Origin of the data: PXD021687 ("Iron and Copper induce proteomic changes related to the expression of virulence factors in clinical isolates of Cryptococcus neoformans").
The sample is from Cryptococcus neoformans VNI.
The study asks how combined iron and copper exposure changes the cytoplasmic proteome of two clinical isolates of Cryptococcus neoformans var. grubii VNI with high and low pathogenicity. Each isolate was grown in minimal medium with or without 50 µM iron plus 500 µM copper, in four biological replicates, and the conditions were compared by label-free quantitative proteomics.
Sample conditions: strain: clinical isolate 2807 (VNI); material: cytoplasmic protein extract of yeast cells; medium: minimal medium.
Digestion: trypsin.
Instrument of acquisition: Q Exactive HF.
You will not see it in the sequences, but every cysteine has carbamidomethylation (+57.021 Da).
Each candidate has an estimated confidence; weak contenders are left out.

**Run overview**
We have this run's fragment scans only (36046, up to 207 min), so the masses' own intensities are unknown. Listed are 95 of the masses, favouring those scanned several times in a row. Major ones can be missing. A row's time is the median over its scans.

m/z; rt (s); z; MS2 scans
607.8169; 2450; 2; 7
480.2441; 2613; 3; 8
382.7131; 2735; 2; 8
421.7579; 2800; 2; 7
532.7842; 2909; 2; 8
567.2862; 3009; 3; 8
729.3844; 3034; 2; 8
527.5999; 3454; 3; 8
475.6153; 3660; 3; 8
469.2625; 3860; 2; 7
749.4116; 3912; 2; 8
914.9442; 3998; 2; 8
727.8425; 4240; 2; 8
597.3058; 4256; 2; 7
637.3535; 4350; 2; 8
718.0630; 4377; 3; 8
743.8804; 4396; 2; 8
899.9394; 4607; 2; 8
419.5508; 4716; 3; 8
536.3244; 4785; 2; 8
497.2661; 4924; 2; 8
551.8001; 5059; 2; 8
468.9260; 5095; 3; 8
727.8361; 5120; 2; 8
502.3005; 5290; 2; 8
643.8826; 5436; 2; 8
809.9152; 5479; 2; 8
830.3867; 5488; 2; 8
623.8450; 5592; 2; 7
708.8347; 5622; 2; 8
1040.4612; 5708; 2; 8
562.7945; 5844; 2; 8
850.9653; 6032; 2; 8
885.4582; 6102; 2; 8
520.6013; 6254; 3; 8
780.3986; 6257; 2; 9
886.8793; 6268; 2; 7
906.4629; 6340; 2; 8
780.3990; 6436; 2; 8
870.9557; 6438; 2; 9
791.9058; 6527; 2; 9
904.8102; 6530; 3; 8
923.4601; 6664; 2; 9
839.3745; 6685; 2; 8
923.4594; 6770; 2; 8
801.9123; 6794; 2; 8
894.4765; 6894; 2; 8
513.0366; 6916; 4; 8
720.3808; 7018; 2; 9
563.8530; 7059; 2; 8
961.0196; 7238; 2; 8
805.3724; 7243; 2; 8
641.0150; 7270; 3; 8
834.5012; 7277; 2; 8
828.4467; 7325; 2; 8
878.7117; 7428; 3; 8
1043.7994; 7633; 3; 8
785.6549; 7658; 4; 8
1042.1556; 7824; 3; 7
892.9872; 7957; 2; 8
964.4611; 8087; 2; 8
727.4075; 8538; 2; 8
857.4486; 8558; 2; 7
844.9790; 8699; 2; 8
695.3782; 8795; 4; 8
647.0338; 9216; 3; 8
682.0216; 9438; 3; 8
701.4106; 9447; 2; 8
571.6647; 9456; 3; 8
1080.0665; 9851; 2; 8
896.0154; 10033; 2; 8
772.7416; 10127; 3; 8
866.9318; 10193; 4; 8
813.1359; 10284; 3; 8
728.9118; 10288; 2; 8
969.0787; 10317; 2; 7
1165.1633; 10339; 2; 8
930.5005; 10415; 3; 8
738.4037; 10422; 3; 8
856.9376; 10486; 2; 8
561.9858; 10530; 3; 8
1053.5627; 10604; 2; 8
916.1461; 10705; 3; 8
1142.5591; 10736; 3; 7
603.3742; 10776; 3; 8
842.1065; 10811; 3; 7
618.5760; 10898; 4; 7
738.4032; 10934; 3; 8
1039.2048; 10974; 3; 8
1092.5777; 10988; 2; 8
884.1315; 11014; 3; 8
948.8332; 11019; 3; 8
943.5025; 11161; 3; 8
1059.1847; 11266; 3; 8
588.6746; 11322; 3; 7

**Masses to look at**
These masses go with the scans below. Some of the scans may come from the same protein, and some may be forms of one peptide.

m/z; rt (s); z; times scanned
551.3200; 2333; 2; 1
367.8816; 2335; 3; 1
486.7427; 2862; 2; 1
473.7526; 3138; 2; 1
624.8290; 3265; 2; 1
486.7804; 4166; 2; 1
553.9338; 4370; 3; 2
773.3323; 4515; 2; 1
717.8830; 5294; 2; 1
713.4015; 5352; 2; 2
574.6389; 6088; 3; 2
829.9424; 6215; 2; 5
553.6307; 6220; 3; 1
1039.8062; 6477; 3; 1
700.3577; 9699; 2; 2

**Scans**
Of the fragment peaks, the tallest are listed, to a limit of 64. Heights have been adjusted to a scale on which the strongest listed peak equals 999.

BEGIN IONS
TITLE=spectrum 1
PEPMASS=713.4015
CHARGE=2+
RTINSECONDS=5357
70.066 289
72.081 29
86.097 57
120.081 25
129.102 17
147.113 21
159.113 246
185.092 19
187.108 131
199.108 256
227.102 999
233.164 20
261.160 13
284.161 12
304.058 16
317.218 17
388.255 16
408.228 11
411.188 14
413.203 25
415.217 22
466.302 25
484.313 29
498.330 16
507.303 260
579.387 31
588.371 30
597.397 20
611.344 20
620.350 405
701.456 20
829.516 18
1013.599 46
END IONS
Peak identities: y1 +K at 147.113; y3 +GL at 317.218; y4 +A at 388.255; y6 +SL at 588.371; y7 +L at 701.456; y9 +GA at 829.516; y11 +PS at 1013.599; y11^2 at 507.303; y13^2 +PE at 620.350; b2 +SV at 187.108; b3 +P at 284.161; b4 +E at 413.203; y1-H2O at 129.102; y5-NH3 at 484.313; y13-H2O^2 at 611.344; a2 at 159.113; PS internal at 185.092; PE-CO internal at 199.108; PE internal at 227.102; PEPS internal at 411.188; imm(P) at 70.066; imm(V) at 72.081; imm(L/I) at 86.097
Best hit: SVPEPSGALSLAGLK 0.99
Protein: Threonine dehydratase (CNAG_07529, J9VIL5)

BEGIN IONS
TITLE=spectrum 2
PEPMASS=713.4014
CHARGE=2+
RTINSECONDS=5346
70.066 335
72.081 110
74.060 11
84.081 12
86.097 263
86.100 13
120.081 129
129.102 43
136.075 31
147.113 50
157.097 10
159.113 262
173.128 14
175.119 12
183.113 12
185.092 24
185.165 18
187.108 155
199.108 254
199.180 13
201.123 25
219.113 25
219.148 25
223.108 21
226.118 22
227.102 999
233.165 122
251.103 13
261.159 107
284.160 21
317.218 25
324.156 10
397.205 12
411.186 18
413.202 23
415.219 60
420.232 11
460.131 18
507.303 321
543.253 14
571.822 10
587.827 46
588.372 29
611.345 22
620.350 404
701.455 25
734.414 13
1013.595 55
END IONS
Same precursor as scan 1 and at about the same time. Recurring here: scan 1's b4, y1, y3, y6, y7, y11, y11^2 and y13^2.
Peak identities: y1 +K at 147.113; y3 +GL at 317.218; y6 +SLA at 588.372; y7 +L at 701.455; y11 at 1013.595; y11^2 at 507.303; y12^2 +E at 571.822; y13^2 +P at 620.350; b2 +SV at 187.108; b3 +P at 284.160; b4 +E at 413.202; y1-H2O at 129.102; y13-H2O^2 at 611.345; a2 at 159.113; PS-CO internal at 157.097; LS-CO internal at 173.128; LS-H2O internal at 183.113; PS internal at 185.092; PE-CO internal at 199.108; LS internal at 201.123; PE internal at 227.102; PEP internal at 324.156; PEPS internal at 411.186; imm(P) at 70.066; imm(V) at 72.081; imm(K-NH3) at 84.081; imm(L/I) at 86.097
Best hit: SVPEPSGALSLAGLK 0.99
Protein: Threonine dehydratase (CNAG_07529, J9VIL5)

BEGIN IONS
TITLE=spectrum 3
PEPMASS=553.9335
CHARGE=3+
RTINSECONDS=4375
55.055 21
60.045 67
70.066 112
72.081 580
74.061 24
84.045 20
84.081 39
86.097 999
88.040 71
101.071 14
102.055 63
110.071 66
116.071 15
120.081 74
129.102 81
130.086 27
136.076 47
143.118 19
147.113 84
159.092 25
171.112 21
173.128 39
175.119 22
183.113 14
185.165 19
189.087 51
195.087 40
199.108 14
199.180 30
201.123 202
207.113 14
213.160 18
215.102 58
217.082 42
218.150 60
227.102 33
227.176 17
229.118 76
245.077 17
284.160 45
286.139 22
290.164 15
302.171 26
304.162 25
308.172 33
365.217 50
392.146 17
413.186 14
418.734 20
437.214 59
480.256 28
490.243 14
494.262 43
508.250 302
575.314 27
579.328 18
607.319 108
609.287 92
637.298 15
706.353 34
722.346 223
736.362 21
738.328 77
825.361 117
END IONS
Peak identities: y1 +K at 147.113; y1^2 at 74.061; y2 +A at 218.150; y3 +F at 365.217; y3^2 at 183.113; y4 +E at 494.262; y5 +D at 609.287; y6 +E at 738.328; y7 +S at 825.361; y7^2 at 413.186; b2 +HG at 195.087; b3 +I at 308.172; b4 +E at 437.214; b5 +A at 508.250; b6 +V at 607.319; b6^2 at 304.162; b7 +D at 722.346; y1-H2O at 129.102; y1-NH3 at 130.086; y2-NH3 at 201.123; b3-H2O at 290.164; b5-H2O at 490.243; a5 at 480.256; a6 at 579.328; GI-CO internal at 143.118; GI internal at 171.112; SE-CO internal at 189.087; VD internal at 215.102; SE internal at 217.082; DL internal at 229.118; ED internal at 245.077; AVD internal at 286.139; DEF internal at 392.146; imm(S) at 60.045; imm(V) at 72.081; imm(E-H2O) at 84.045; imm(K-NH3) at 84.081; imm(L/I) at 86.097; imm(D) at 88.040; imm(E) at 102.055; imm(H) at 110.071; imm(F) at 120.081
Best hit: HGIEAVDLSEDEFAK 0.99
Protein: Threonine dehydratase (CNAG_07529, J9VIL5)

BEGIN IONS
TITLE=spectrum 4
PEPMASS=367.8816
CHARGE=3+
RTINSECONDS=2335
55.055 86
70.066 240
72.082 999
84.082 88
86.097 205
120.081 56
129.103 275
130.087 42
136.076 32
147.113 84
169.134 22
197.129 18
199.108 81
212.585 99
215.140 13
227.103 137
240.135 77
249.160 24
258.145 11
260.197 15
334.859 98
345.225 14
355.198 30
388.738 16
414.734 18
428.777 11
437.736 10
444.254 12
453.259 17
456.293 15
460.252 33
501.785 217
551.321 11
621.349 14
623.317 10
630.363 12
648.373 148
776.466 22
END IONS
Peak identities: y1 +K at 147.113; y2 +L at 260.197; y6 at 648.373; y7 +K at 776.466; y7^2 at 388.738; y8^2 +E at 453.259; y9^2 +P at 501.785; y9^3 at 334.859; b2 +VP at 197.129; b5 +EKP at 551.321; y1-H2O at 129.103; y1-NH3 at 130.087; y6-H2O at 630.363; y8-H2O^2 at 444.254; a2 at 169.134; PE-CO internal at 199.108; PE internal at 227.103; EK-H2O internal at 240.135; EK internal at 258.145; PEK internal at 355.198; imm(P) at 70.066; imm(V) at 72.082; imm(K-NH3) at 84.082; imm(L/I) at 86.097; imm(F) at 120.081
Best hit: VPEKPGSFLK 0.99
Protein: Threonine dehydratase (CNAG_07529, J9VIL5)

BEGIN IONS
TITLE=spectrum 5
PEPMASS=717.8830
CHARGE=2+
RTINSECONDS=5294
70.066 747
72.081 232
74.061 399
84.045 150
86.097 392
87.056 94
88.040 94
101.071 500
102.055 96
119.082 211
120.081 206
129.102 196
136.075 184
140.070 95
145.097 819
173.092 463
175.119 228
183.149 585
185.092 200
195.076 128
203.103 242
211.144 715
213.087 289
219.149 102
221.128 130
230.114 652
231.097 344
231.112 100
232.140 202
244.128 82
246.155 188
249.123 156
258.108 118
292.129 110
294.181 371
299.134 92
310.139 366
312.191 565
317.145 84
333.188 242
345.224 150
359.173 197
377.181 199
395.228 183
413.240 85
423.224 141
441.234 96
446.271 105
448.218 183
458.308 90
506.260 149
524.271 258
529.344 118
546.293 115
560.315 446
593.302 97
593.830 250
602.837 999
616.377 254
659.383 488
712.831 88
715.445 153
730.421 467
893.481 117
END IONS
Peak identities: y1 +R at 175.119; y2 +A at 246.155; y3 +S at 333.188; y4 +L at 446.271; y5 +N at 560.315; y6 +V at 659.383; y7 +A at 730.421; y8 +Y at 893.481; y11^2 +PLT at 602.837; b2 +ET at 231.097; b4 +PL at 441.234; y11-H2O^2 at 593.830; b2-H2O at 213.087; b3-H2O at 310.139; b4-H2O at 423.224; b5-H2O at 524.271; a1 at 102.055; a2 at 203.103; a4 at 413.240; PL-CO internal at 183.149; PL internal at 211.144; TPL-H2O internal at 294.181; TPL internal at 312.191; YAVN internal at 448.218; PLTYA internal at 546.293; imm(P) at 70.066; imm(V) at 72.081; imm(T) at 74.061; imm(E-H2O) at 84.045; imm(L/I) at 86.097; imm(N) at 87.056; imm(Y) at 136.075
Best hit: ETPLTYAVNLSAR 0.99
Protein: Threonine dehydratase (CNAG_07529, J9VIL5)

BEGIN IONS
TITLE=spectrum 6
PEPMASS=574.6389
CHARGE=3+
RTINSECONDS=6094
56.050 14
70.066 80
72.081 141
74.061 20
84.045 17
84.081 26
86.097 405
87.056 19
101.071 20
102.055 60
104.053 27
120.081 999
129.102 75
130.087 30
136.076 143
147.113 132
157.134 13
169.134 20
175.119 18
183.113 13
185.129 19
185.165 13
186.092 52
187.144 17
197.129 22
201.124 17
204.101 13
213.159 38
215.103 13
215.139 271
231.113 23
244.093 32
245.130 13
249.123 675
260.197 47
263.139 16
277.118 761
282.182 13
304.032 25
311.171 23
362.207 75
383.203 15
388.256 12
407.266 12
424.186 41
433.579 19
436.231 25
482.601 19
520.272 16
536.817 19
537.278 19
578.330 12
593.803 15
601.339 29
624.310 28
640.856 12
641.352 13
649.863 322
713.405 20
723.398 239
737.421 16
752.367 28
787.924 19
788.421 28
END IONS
Peak identities: y1 +K at 147.113; y1^2 at 74.061; y2 +L at 260.197; y3 +F at 407.266; y5 +GN at 578.330; y10^2 at 536.817; y11^2 +E at 601.339; y12^2 +P at 649.863; y12^3 at 433.579; y13^2 +F at 723.398; y13^3 at 482.601; y14^2 +E at 787.924; b2 +FE at 277.118; b3 +F at 424.186; y1-H2O at 129.102; y1-NH3 at 130.087; y12-H2O^2 at 640.856; y12-NH3^2 at 641.352; a2 at 249.123; AL-CO internal at 157.134; AL internal at 185.129; FP internal at 245.130; PER internal at 383.203; imm(P) at 70.066; imm(E-H2O) at 84.045; imm(K-NH3) at 84.081; imm(L/I) at 86.097; imm(N) at 87.056; imm(E) at 102.055; imm(F) at 120.081; y14^2+i at 788.421
Best hit: FEFPERPGALGNFLK 0.99
Protein: Threonine dehydratase (CNAG_07529, J9VIL5)
Probable second peptide in the scan: ENIPVLAAYGASTFNR, 3+, precursor 574.97. Ions: y1 at 175.119; b2 at 244.093; y3 at 436.231; y4 at 537.278; y5 at 624.310; b7 at 737.421; y7 at 752.367

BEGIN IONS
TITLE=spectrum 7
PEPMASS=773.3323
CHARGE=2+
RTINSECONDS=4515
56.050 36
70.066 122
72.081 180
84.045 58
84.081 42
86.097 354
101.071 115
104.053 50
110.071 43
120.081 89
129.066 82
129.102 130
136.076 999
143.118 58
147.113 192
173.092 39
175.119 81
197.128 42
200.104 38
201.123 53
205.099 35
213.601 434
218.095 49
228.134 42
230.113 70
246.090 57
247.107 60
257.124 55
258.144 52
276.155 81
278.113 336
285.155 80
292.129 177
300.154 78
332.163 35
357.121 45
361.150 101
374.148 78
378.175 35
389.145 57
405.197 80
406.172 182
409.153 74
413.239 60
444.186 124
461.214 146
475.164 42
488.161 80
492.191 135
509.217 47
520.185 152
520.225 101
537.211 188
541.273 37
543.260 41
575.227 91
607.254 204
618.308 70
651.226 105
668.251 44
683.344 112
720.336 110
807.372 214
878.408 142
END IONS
Peak identities: y1 +K at 147.113; y2 +E at 276.155; y3 +E at 405.197; y4 +D at 520.225; y5 +S at 607.254; y6 +L at 720.336; y7 +S at 807.372; y8 +A at 878.408; b2 +GA at 129.066; b3 +Y at 292.129; b4 +N at 406.172; b5 +M at 537.211; b6 +M at 668.251; y1-H2O at 129.102; y2-H2O at 258.144; b4-NH3 at 389.145; b5-NH3 at 520.185; b6-NH3 at 651.226; a2 at 101.071; a4 at 378.175; a5 at 509.217; SL internal at 201.123; NM-CO internal at 218.095; NM internal at 246.090; YN internal at 278.113; YNM internal at 409.153; imm(E-H2O) at 84.045; imm(K-NH3) at 84.081; imm(L/I) at 86.097; imm(M) at 104.053; imm(Y) at 136.076
Best hit: GAYNMMASLSDEEK 0.99
Protein: Threonine dehydratase (CNAG_07529, J9VIL5)

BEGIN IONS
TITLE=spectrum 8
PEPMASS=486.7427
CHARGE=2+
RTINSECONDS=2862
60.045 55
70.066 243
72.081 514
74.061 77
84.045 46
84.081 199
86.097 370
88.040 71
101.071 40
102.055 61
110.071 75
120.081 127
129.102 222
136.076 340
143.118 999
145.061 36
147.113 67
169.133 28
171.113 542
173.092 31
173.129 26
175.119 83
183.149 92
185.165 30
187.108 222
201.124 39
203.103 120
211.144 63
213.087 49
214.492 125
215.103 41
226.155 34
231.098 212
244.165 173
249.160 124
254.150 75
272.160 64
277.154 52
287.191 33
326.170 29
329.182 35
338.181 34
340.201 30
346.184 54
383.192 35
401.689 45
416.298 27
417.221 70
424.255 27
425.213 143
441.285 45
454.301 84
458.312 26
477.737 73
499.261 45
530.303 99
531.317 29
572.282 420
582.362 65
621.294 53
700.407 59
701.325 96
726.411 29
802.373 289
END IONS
Peak identities: y1 +R at 175.119; y2 +Y at 338.181; y3 +S at 425.213; y4 +F at 572.282; y5 +E at 701.325; y6 +T at 802.373; y6^2 at 401.689; b2 +AV at 171.113; b3 +T at 272.160; b3-H2O at 254.150; b4-H2O at 383.192; a2 at 143.118; a3 at 244.165; precursor-H2O^2 at 477.737; VT-CO internal at 173.129; VT internal at 201.124; TE-CO internal at 203.103; TE-H2O internal at 213.087; TE internal at 231.098; imm(S) at 60.045; imm(V) at 72.081; imm(T) at 74.061; imm(E-H2O) at 84.045; imm(E) at 102.055; imm(F) at 120.081; imm(Y) at 136.076
Best hit: AVTEFSYR 0.99
Protein: Threonine dehydratase (CNAG_07529, J9VIL5)

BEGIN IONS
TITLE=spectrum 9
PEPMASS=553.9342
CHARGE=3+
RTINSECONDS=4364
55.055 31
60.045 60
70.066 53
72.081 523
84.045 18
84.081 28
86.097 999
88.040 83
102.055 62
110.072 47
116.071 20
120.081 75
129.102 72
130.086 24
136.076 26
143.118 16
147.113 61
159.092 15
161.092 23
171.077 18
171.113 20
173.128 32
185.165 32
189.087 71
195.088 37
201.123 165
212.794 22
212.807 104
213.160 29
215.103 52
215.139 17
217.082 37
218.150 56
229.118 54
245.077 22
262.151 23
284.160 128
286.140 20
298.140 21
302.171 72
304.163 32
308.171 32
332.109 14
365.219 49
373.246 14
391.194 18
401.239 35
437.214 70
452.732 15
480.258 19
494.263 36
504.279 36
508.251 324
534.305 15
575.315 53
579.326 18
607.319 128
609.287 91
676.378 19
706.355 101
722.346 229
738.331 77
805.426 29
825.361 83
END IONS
Same precursor as scan 3 and at about the same time. The peaks in common include that scan's b7, y1, y2, y3, y4, y5, y6 and y7.
Peak identities: y1 +K at 147.113; y2 +A at 218.150; y3 +F at 365.219; y4 +E at 494.263; y5 +D at 609.287; y6 +E at 738.331; y7 +S at 825.361; b2 +HG at 195.088; b3 +I at 308.171; b4 +E at 437.214; b5 +A at 508.251; b6 +V at 607.319; b6^2 at 304.163; b7 +D at 722.346; y1-H2O at 129.102; y1-NH3 at 130.086; y2-NH3 at 201.123; b9-H2O^2 at 452.732; a5 at 480.258; a6 at 579.326; GI-CO internal at 143.118; GI internal at 171.113; SE-CO internal at 189.087; VD internal at 215.103; SE internal at 217.082; DL internal at 229.118; ED internal at 245.077; AVD internal at 286.140; SED internal at 332.109; imm(S) at 60.045; imm(V) at 72.081; imm(E-H2O) at 84.045; imm(K-NH3) at 84.081; imm(L/I) at 86.097; imm(D) at 88.040; imm(E) at 102.055; imm(H) at 110.072; imm(F) at 120.081
Best hit: HGIEAVDLSEDEFAK 0.99
Protein: Threonine dehydratase (CNAG_07529, J9VIL5)

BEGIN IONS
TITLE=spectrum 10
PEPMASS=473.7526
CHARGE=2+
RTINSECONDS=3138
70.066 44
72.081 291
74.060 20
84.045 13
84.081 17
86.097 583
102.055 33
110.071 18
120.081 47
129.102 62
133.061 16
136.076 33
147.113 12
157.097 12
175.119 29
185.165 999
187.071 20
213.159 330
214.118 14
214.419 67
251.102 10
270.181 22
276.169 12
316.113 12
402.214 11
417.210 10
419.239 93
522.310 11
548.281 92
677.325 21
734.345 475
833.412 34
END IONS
Peak identities: y1 +R at 175.119; y3 +PF at 419.239; y4 +E at 548.281; y5 +E at 677.325; y6 +G at 734.345; y7 +V at 833.412; y7^2 at 417.210; b2 +LV at 213.159; b3 +G at 270.181; y3-NH3 at 402.214; a2 at 185.165; VG-CO internal at 129.102; VG internal at 157.097; GE internal at 187.071; GEE internal at 316.113; imm(P) at 70.066; imm(V) at 72.081; imm(E-H2O) at 84.045; imm(L/I) at 86.097; imm(E) at 102.055; imm(F) at 120.081
Best hit: LVGEEPFR 0.99
Protein: Threonine dehydratase (CNAG_07529, J9VIL5)

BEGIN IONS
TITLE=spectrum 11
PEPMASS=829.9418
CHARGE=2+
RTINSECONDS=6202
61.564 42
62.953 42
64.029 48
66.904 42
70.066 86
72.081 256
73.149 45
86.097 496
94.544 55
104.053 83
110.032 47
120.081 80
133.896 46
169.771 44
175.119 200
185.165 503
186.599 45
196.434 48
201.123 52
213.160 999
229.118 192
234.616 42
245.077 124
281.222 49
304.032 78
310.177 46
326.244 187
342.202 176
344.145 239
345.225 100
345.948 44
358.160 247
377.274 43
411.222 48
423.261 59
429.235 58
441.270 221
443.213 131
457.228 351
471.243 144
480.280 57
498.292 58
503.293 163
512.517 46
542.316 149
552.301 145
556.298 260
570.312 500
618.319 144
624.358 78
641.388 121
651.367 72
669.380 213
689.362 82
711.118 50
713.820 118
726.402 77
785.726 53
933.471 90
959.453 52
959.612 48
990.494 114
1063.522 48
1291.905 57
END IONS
Peak identities: y1 +R at 175.119; y3 +AV at 345.225; y5 +GT at 503.293; y6 +D at 618.319; y7 +A at 689.362; y9 +PF at 933.471; y10 +G at 990.494; b2 +VL at 213.160; b3 +L at 326.244; b4 +D at 441.270; b5 +E at 570.312; b6 +V at 669.380; b7 +G at 726.402; b4-H2O at 423.261; b5-H2O at 552.301; b6-H2O at 651.367; a2 at 185.165; a5 at 542.316; a6 at 641.388; LD-CO internal at 201.123; LD internal at 229.118; DE internal at 245.077; LLD internal at 342.202; DEV internal at 344.145; LDE internal at 358.160; LDEV internal at 457.228; LLDE internal at 471.243; imm(P) at 70.066; imm(V) at 72.081; imm(L/I) at 86.097; imm(F) at 120.081
Best hit: VLLDEVGPFADGTAVR 0.99
Protein: Threonine dehydratase (CNAG_07529, J9VIL5)

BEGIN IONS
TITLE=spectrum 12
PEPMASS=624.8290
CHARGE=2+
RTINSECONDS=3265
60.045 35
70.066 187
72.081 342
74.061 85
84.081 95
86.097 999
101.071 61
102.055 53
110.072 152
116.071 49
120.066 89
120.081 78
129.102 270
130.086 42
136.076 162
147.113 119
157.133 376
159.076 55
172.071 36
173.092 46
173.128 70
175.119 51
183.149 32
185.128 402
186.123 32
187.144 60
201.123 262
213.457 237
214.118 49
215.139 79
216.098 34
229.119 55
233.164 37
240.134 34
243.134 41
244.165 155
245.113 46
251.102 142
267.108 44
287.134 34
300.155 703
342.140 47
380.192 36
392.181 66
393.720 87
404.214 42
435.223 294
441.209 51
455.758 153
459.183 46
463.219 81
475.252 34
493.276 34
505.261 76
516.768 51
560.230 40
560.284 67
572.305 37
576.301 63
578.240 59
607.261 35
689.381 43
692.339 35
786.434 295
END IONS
Peak identities: y1 +K at 147.113; y4 +GAE at 404.214; y5 +T at 505.261; y6 +A at 576.301; y7 +I at 689.381; y8 +P at 786.434; y8^2 at 393.720; y9^2 +Y at 475.252; b2 +LA at 185.128; b3 +D at 300.155; b4 +Y at 463.219; y1-H2O at 129.102; y1-NH3 at 130.086; a2 at 157.133; a4 at 435.223; TG internal at 159.076; AT internal at 173.092; imm(P) at 70.066; imm(T) at 74.061; imm(K-NH3) at 84.081; imm(L/I) at 86.097; imm(E) at 102.055; imm(Y) at 136.076
Best hit: LADYPIATGAEK 0.99
Protein: Septum formation protein Maf (CNAG_05568, J9W443)

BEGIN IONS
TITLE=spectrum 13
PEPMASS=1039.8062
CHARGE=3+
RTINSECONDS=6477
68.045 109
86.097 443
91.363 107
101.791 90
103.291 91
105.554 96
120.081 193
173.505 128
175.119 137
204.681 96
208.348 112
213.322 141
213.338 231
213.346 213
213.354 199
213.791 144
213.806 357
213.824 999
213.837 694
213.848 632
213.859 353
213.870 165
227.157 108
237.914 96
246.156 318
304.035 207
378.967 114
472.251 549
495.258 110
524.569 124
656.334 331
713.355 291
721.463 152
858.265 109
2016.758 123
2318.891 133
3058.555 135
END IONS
Peak identities: y1 +R at 175.119; y2 +A at 246.156; y4 +PE at 472.251; y6 +PS at 656.334; y7 +G at 713.355; imm(L/I) at 86.097; imm(F) at 120.081
Best hit: HSNDSTGYIICSFLLSSSSSSSSGPSPEAR 0.60; alternatively another sequence or form 0.40
Protein: Threonine dehydratase (CNAG_07529, J9VIL5), if the peptide is right

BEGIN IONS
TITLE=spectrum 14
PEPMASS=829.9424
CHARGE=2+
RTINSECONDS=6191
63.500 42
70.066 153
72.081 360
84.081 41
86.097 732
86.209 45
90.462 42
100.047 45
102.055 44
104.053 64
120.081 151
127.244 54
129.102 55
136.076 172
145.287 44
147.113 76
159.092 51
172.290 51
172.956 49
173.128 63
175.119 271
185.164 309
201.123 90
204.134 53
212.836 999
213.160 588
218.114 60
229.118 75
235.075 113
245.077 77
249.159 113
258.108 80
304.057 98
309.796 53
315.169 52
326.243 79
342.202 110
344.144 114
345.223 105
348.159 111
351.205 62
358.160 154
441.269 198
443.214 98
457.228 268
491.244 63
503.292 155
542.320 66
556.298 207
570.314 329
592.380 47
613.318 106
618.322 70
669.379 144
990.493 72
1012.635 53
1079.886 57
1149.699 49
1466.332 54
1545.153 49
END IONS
The same precursor as scan 11 and at about the same time. Shared peaks include that scan's b4, b5, b6, y1, y3, y5, y6 and y10.
Peak identities: y1 +R at 175.119; y3 +AV at 345.223; y5 +GT at 503.292; y6 +D at 618.322; y10 at 990.493; b2 +VL at 213.160; b3 +L at 326.243; b4 +D at 441.269; b5 +E at 570.314; b6 +V at 669.379; a2 at 185.164; a5 at 542.320; LD-CO internal at 201.123; LD internal at 229.118; DE internal at 245.077; LLD internal at 342.202; DEV internal at 344.144; LDE internal at 358.160; LDEV internal at 457.228; imm(P) at 70.066; imm(V) at 72.081; imm(L/I) at 86.097; imm(E) at 102.055; imm(F) at 120.081
Best hit: VLLDEVGPFADGTAVR 0.99
Protein: Threonine dehydratase (CNAG_07529, J9VIL5)

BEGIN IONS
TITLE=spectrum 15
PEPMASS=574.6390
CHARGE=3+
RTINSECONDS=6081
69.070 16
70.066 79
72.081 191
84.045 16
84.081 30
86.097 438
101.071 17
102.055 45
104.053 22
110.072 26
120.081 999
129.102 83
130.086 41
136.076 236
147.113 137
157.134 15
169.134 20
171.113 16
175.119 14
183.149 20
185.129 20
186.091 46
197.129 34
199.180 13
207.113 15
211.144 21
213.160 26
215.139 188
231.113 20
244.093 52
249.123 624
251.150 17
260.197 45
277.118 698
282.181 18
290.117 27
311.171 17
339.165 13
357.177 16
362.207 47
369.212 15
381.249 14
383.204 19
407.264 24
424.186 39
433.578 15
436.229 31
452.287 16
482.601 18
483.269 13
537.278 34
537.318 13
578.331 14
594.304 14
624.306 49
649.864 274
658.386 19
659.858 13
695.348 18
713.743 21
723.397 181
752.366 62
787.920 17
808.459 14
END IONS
Same precursor as scan 6 and at about the same time. Shared peaks include scan 6's y2, y3, y5, y12^2, y12^3, y13^2, y13^3 and y14^2.
Peak identities: y1 +K at 147.113; y2 +L at 260.197; y3 +F at 407.264; y5 +GN at 578.331; y12^2 at 649.864; y12^3 at 433.578; y13^2 +F at 723.397; y13^3 at 482.601; y14^2 +E at 787.920; b2 +FE at 277.118; b3 +F at 424.186; y1-H2O at 129.102; y1-NH3 at 130.086; a2 at 249.123; AL-CO internal at 157.134; LG internal at 171.113; AL internal at 185.129; PER internal at 383.204; imm(P) at 70.066; imm(E-H2O) at 84.045; imm(K-NH3) at 84.081; imm(L/I) at 86.097; imm(E) at 102.055; imm(F) at 120.081
Best hit: FEFPERPGALGNFLK 0.99
Protein: Threonine dehydratase (CNAG_07529, J9VIL5)
Probable second peptide in the scan: ENIPVLAAYGASTFNR, 3+, precursor 574.97. Ions: y1 at 175.119; b2 at 244.093; b3 at 357.177; y3 at 436.229; y4 at 537.278; y5 at 624.306; y6 at 695.348; y7 at 752.366; b8 at 808.459

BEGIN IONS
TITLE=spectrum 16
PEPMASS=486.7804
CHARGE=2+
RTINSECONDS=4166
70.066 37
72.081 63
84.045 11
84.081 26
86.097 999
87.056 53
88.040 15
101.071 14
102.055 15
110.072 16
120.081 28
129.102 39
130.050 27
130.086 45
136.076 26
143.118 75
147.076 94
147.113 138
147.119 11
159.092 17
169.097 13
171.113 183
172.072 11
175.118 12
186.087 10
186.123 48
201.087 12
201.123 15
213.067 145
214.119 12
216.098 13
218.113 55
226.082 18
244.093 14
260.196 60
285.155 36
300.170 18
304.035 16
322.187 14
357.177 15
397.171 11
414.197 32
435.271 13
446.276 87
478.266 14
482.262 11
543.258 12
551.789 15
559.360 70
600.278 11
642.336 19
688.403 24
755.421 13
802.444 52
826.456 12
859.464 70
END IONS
Peak identities: y1 +K at 147.113; y2 +I at 260.196; y3 +W at 446.276; y4 +I at 559.360; y5 +E at 688.403; y6 +N at 802.444; y7 +G at 859.464; b2 +LG at 171.113; b3 +N at 285.155; b4 +E at 414.197; y1-H2O at 129.102; y1-NH3 at 130.086; b4-NH3 at 397.171; a2 at 143.118; precursor-NH3^2 at 478.266; GN internal at 172.072; NE-CO internal at 216.098; NE-H2O internal at 226.082; NE internal at 244.093; IW internal at 300.170; NEI internal at 357.177; NEIW internal at 543.258; imm(E-H2O) at 84.045; imm(K-NH3) at 84.081; imm(L/I) at 86.097; imm(N) at 87.056; imm(E) at 102.055; imm(W) at 159.092
Best hit: LGNEIWIK 0.99
Protein: Threonine dehydratase (CNAG_07529, J9VIL5)

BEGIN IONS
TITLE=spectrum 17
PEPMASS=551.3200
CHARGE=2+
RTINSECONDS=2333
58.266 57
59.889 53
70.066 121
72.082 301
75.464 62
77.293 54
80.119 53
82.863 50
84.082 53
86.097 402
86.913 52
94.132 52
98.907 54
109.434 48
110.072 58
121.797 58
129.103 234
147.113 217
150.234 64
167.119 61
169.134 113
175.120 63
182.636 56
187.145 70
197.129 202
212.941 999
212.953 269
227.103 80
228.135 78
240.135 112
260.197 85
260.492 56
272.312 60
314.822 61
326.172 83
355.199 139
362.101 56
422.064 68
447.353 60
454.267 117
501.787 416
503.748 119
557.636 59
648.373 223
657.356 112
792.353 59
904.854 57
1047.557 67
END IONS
The same neutral mass as scan 4, at another charge and at about the same time. The peaks in common include that scan's b2, y1, y2, y6 and y9^2.
Peak identities: y1 +K at 147.113; y2 +L at 260.197; y6 at 648.373; y9^2 +PEK at 501.787; b2 +VP at 197.129; b3 +E at 326.172; b4 +K at 454.267; y1-H2O at 129.103; a2 at 169.134; PEK internal at 355.199; imm(P) at 70.066; imm(V) at 72.082; imm(K-NH3) at 84.082; imm(L/I) at 86.097
Best hit: VPEKPGSFLK 0.99
Protein: Threonine dehydratase (CNAG_07529, J9VIL5)

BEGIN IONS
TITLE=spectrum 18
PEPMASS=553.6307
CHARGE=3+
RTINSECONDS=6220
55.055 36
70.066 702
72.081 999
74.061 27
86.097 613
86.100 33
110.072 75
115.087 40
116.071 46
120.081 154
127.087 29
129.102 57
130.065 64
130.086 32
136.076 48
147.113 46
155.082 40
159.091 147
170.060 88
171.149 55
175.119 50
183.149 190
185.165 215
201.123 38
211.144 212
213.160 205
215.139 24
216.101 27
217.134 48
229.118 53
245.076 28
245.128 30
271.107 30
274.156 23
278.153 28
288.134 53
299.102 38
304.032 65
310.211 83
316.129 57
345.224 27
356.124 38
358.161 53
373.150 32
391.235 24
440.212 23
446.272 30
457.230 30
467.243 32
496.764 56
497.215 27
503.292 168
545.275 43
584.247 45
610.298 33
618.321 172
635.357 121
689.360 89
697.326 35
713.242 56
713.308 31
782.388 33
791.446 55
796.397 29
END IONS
The same neutral mass as scan 14, at another charge and at about the same time. The peaks in common include that scan's b2, y1, y3, y5 and y6.
Peak identities: y1 +R at 175.119; y3 +AV at 345.224; y4 +T at 446.272; y5 +G at 503.292; y6 +D at 618.321; y7 +A at 689.360; y9^2 +PF at 467.243; b2 +VL at 213.160; a2 at 185.165; GP-CO internal at 127.087; GP internal at 155.082; LD-CO internal at 201.123; PF-CO internal at 217.134; LD internal at 229.118; DE internal at 245.076; PF internal at 245.128; LDE internal at 358.161; LDEV internal at 457.230; imm(P) at 70.066; imm(V) at 72.081; imm(T) at 74.061; imm(L/I) at 86.097; imm(F) at 120.081
Best hit: VLLDEVGPFADGTAVR 0.99
Protein: Threonine dehydratase (CNAG_07529, J9VIL5)

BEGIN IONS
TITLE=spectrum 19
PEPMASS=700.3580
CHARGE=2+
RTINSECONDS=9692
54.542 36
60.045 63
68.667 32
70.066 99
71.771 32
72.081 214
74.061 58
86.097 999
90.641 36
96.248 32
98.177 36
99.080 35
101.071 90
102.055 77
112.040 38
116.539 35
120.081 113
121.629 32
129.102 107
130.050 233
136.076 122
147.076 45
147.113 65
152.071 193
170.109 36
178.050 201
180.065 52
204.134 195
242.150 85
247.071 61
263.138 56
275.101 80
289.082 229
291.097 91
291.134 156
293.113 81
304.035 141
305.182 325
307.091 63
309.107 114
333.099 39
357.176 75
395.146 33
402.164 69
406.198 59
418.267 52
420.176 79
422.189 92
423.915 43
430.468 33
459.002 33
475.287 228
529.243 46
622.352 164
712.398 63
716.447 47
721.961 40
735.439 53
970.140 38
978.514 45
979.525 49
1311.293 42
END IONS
Peak identities: no assignments
Best hit: unassigned

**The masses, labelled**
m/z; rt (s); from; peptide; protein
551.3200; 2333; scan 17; VPEKPGSFLK; Threonine dehydratase (J9VIL5)
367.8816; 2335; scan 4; VPEKPGSFLK; Threonine dehydratase (J9VIL5)
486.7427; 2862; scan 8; AVTEFSYR; Threonine dehydratase (J9VIL5)
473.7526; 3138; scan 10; LVGEEPFR; Threonine dehydratase (J9VIL5)
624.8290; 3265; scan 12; LADYPIATGAEK; Septum formation protein Maf (J9W443)
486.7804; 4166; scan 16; LGNEIWIK; Threonine dehydratase (J9VIL5)
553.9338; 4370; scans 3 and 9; HGIEAVDLSEDEFAK; Threonine dehydratase (J9VIL5)
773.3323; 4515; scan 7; GAYNMMASLSDEEK; Threonine dehydratase (J9VIL5)
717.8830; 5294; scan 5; ETPLTYAVNLSAR; Threonine dehydratase (J9VIL5)
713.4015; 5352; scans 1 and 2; SVPEPSGALSLAGLK; Threonine dehydratase (J9VIL5)
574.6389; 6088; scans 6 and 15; FEFPERPGALGNFLK; Threonine dehydratase (J9VIL5)
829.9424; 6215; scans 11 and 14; VLLDEVGPFADGTAVR; Threonine dehydratase (J9VIL5)
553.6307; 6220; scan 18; VLLDEVGPFADGTAVR; Threonine dehydratase (J9VIL5)
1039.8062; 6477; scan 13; HSNDSTGYIICSFLLSSSSSSSSGPSPEAR (uncertain); Threonine dehydratase (J9VIL5), if the peptide is right
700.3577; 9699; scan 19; unknown; -

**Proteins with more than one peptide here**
- Scans 1, 2, 3, 4, 5, 6, 7, 8, 9, 10, 11, 14, 15, 16, 17 and 18: 10 peptides of Threonine dehydratase (CNAG_07529, J9VIL5). These scans cover residues 16-36, 50-63, 219-242, 272-286, 336-345, 354-361, 405-419 and 440-454 of its 517 residues. Scan 13 may belong here too.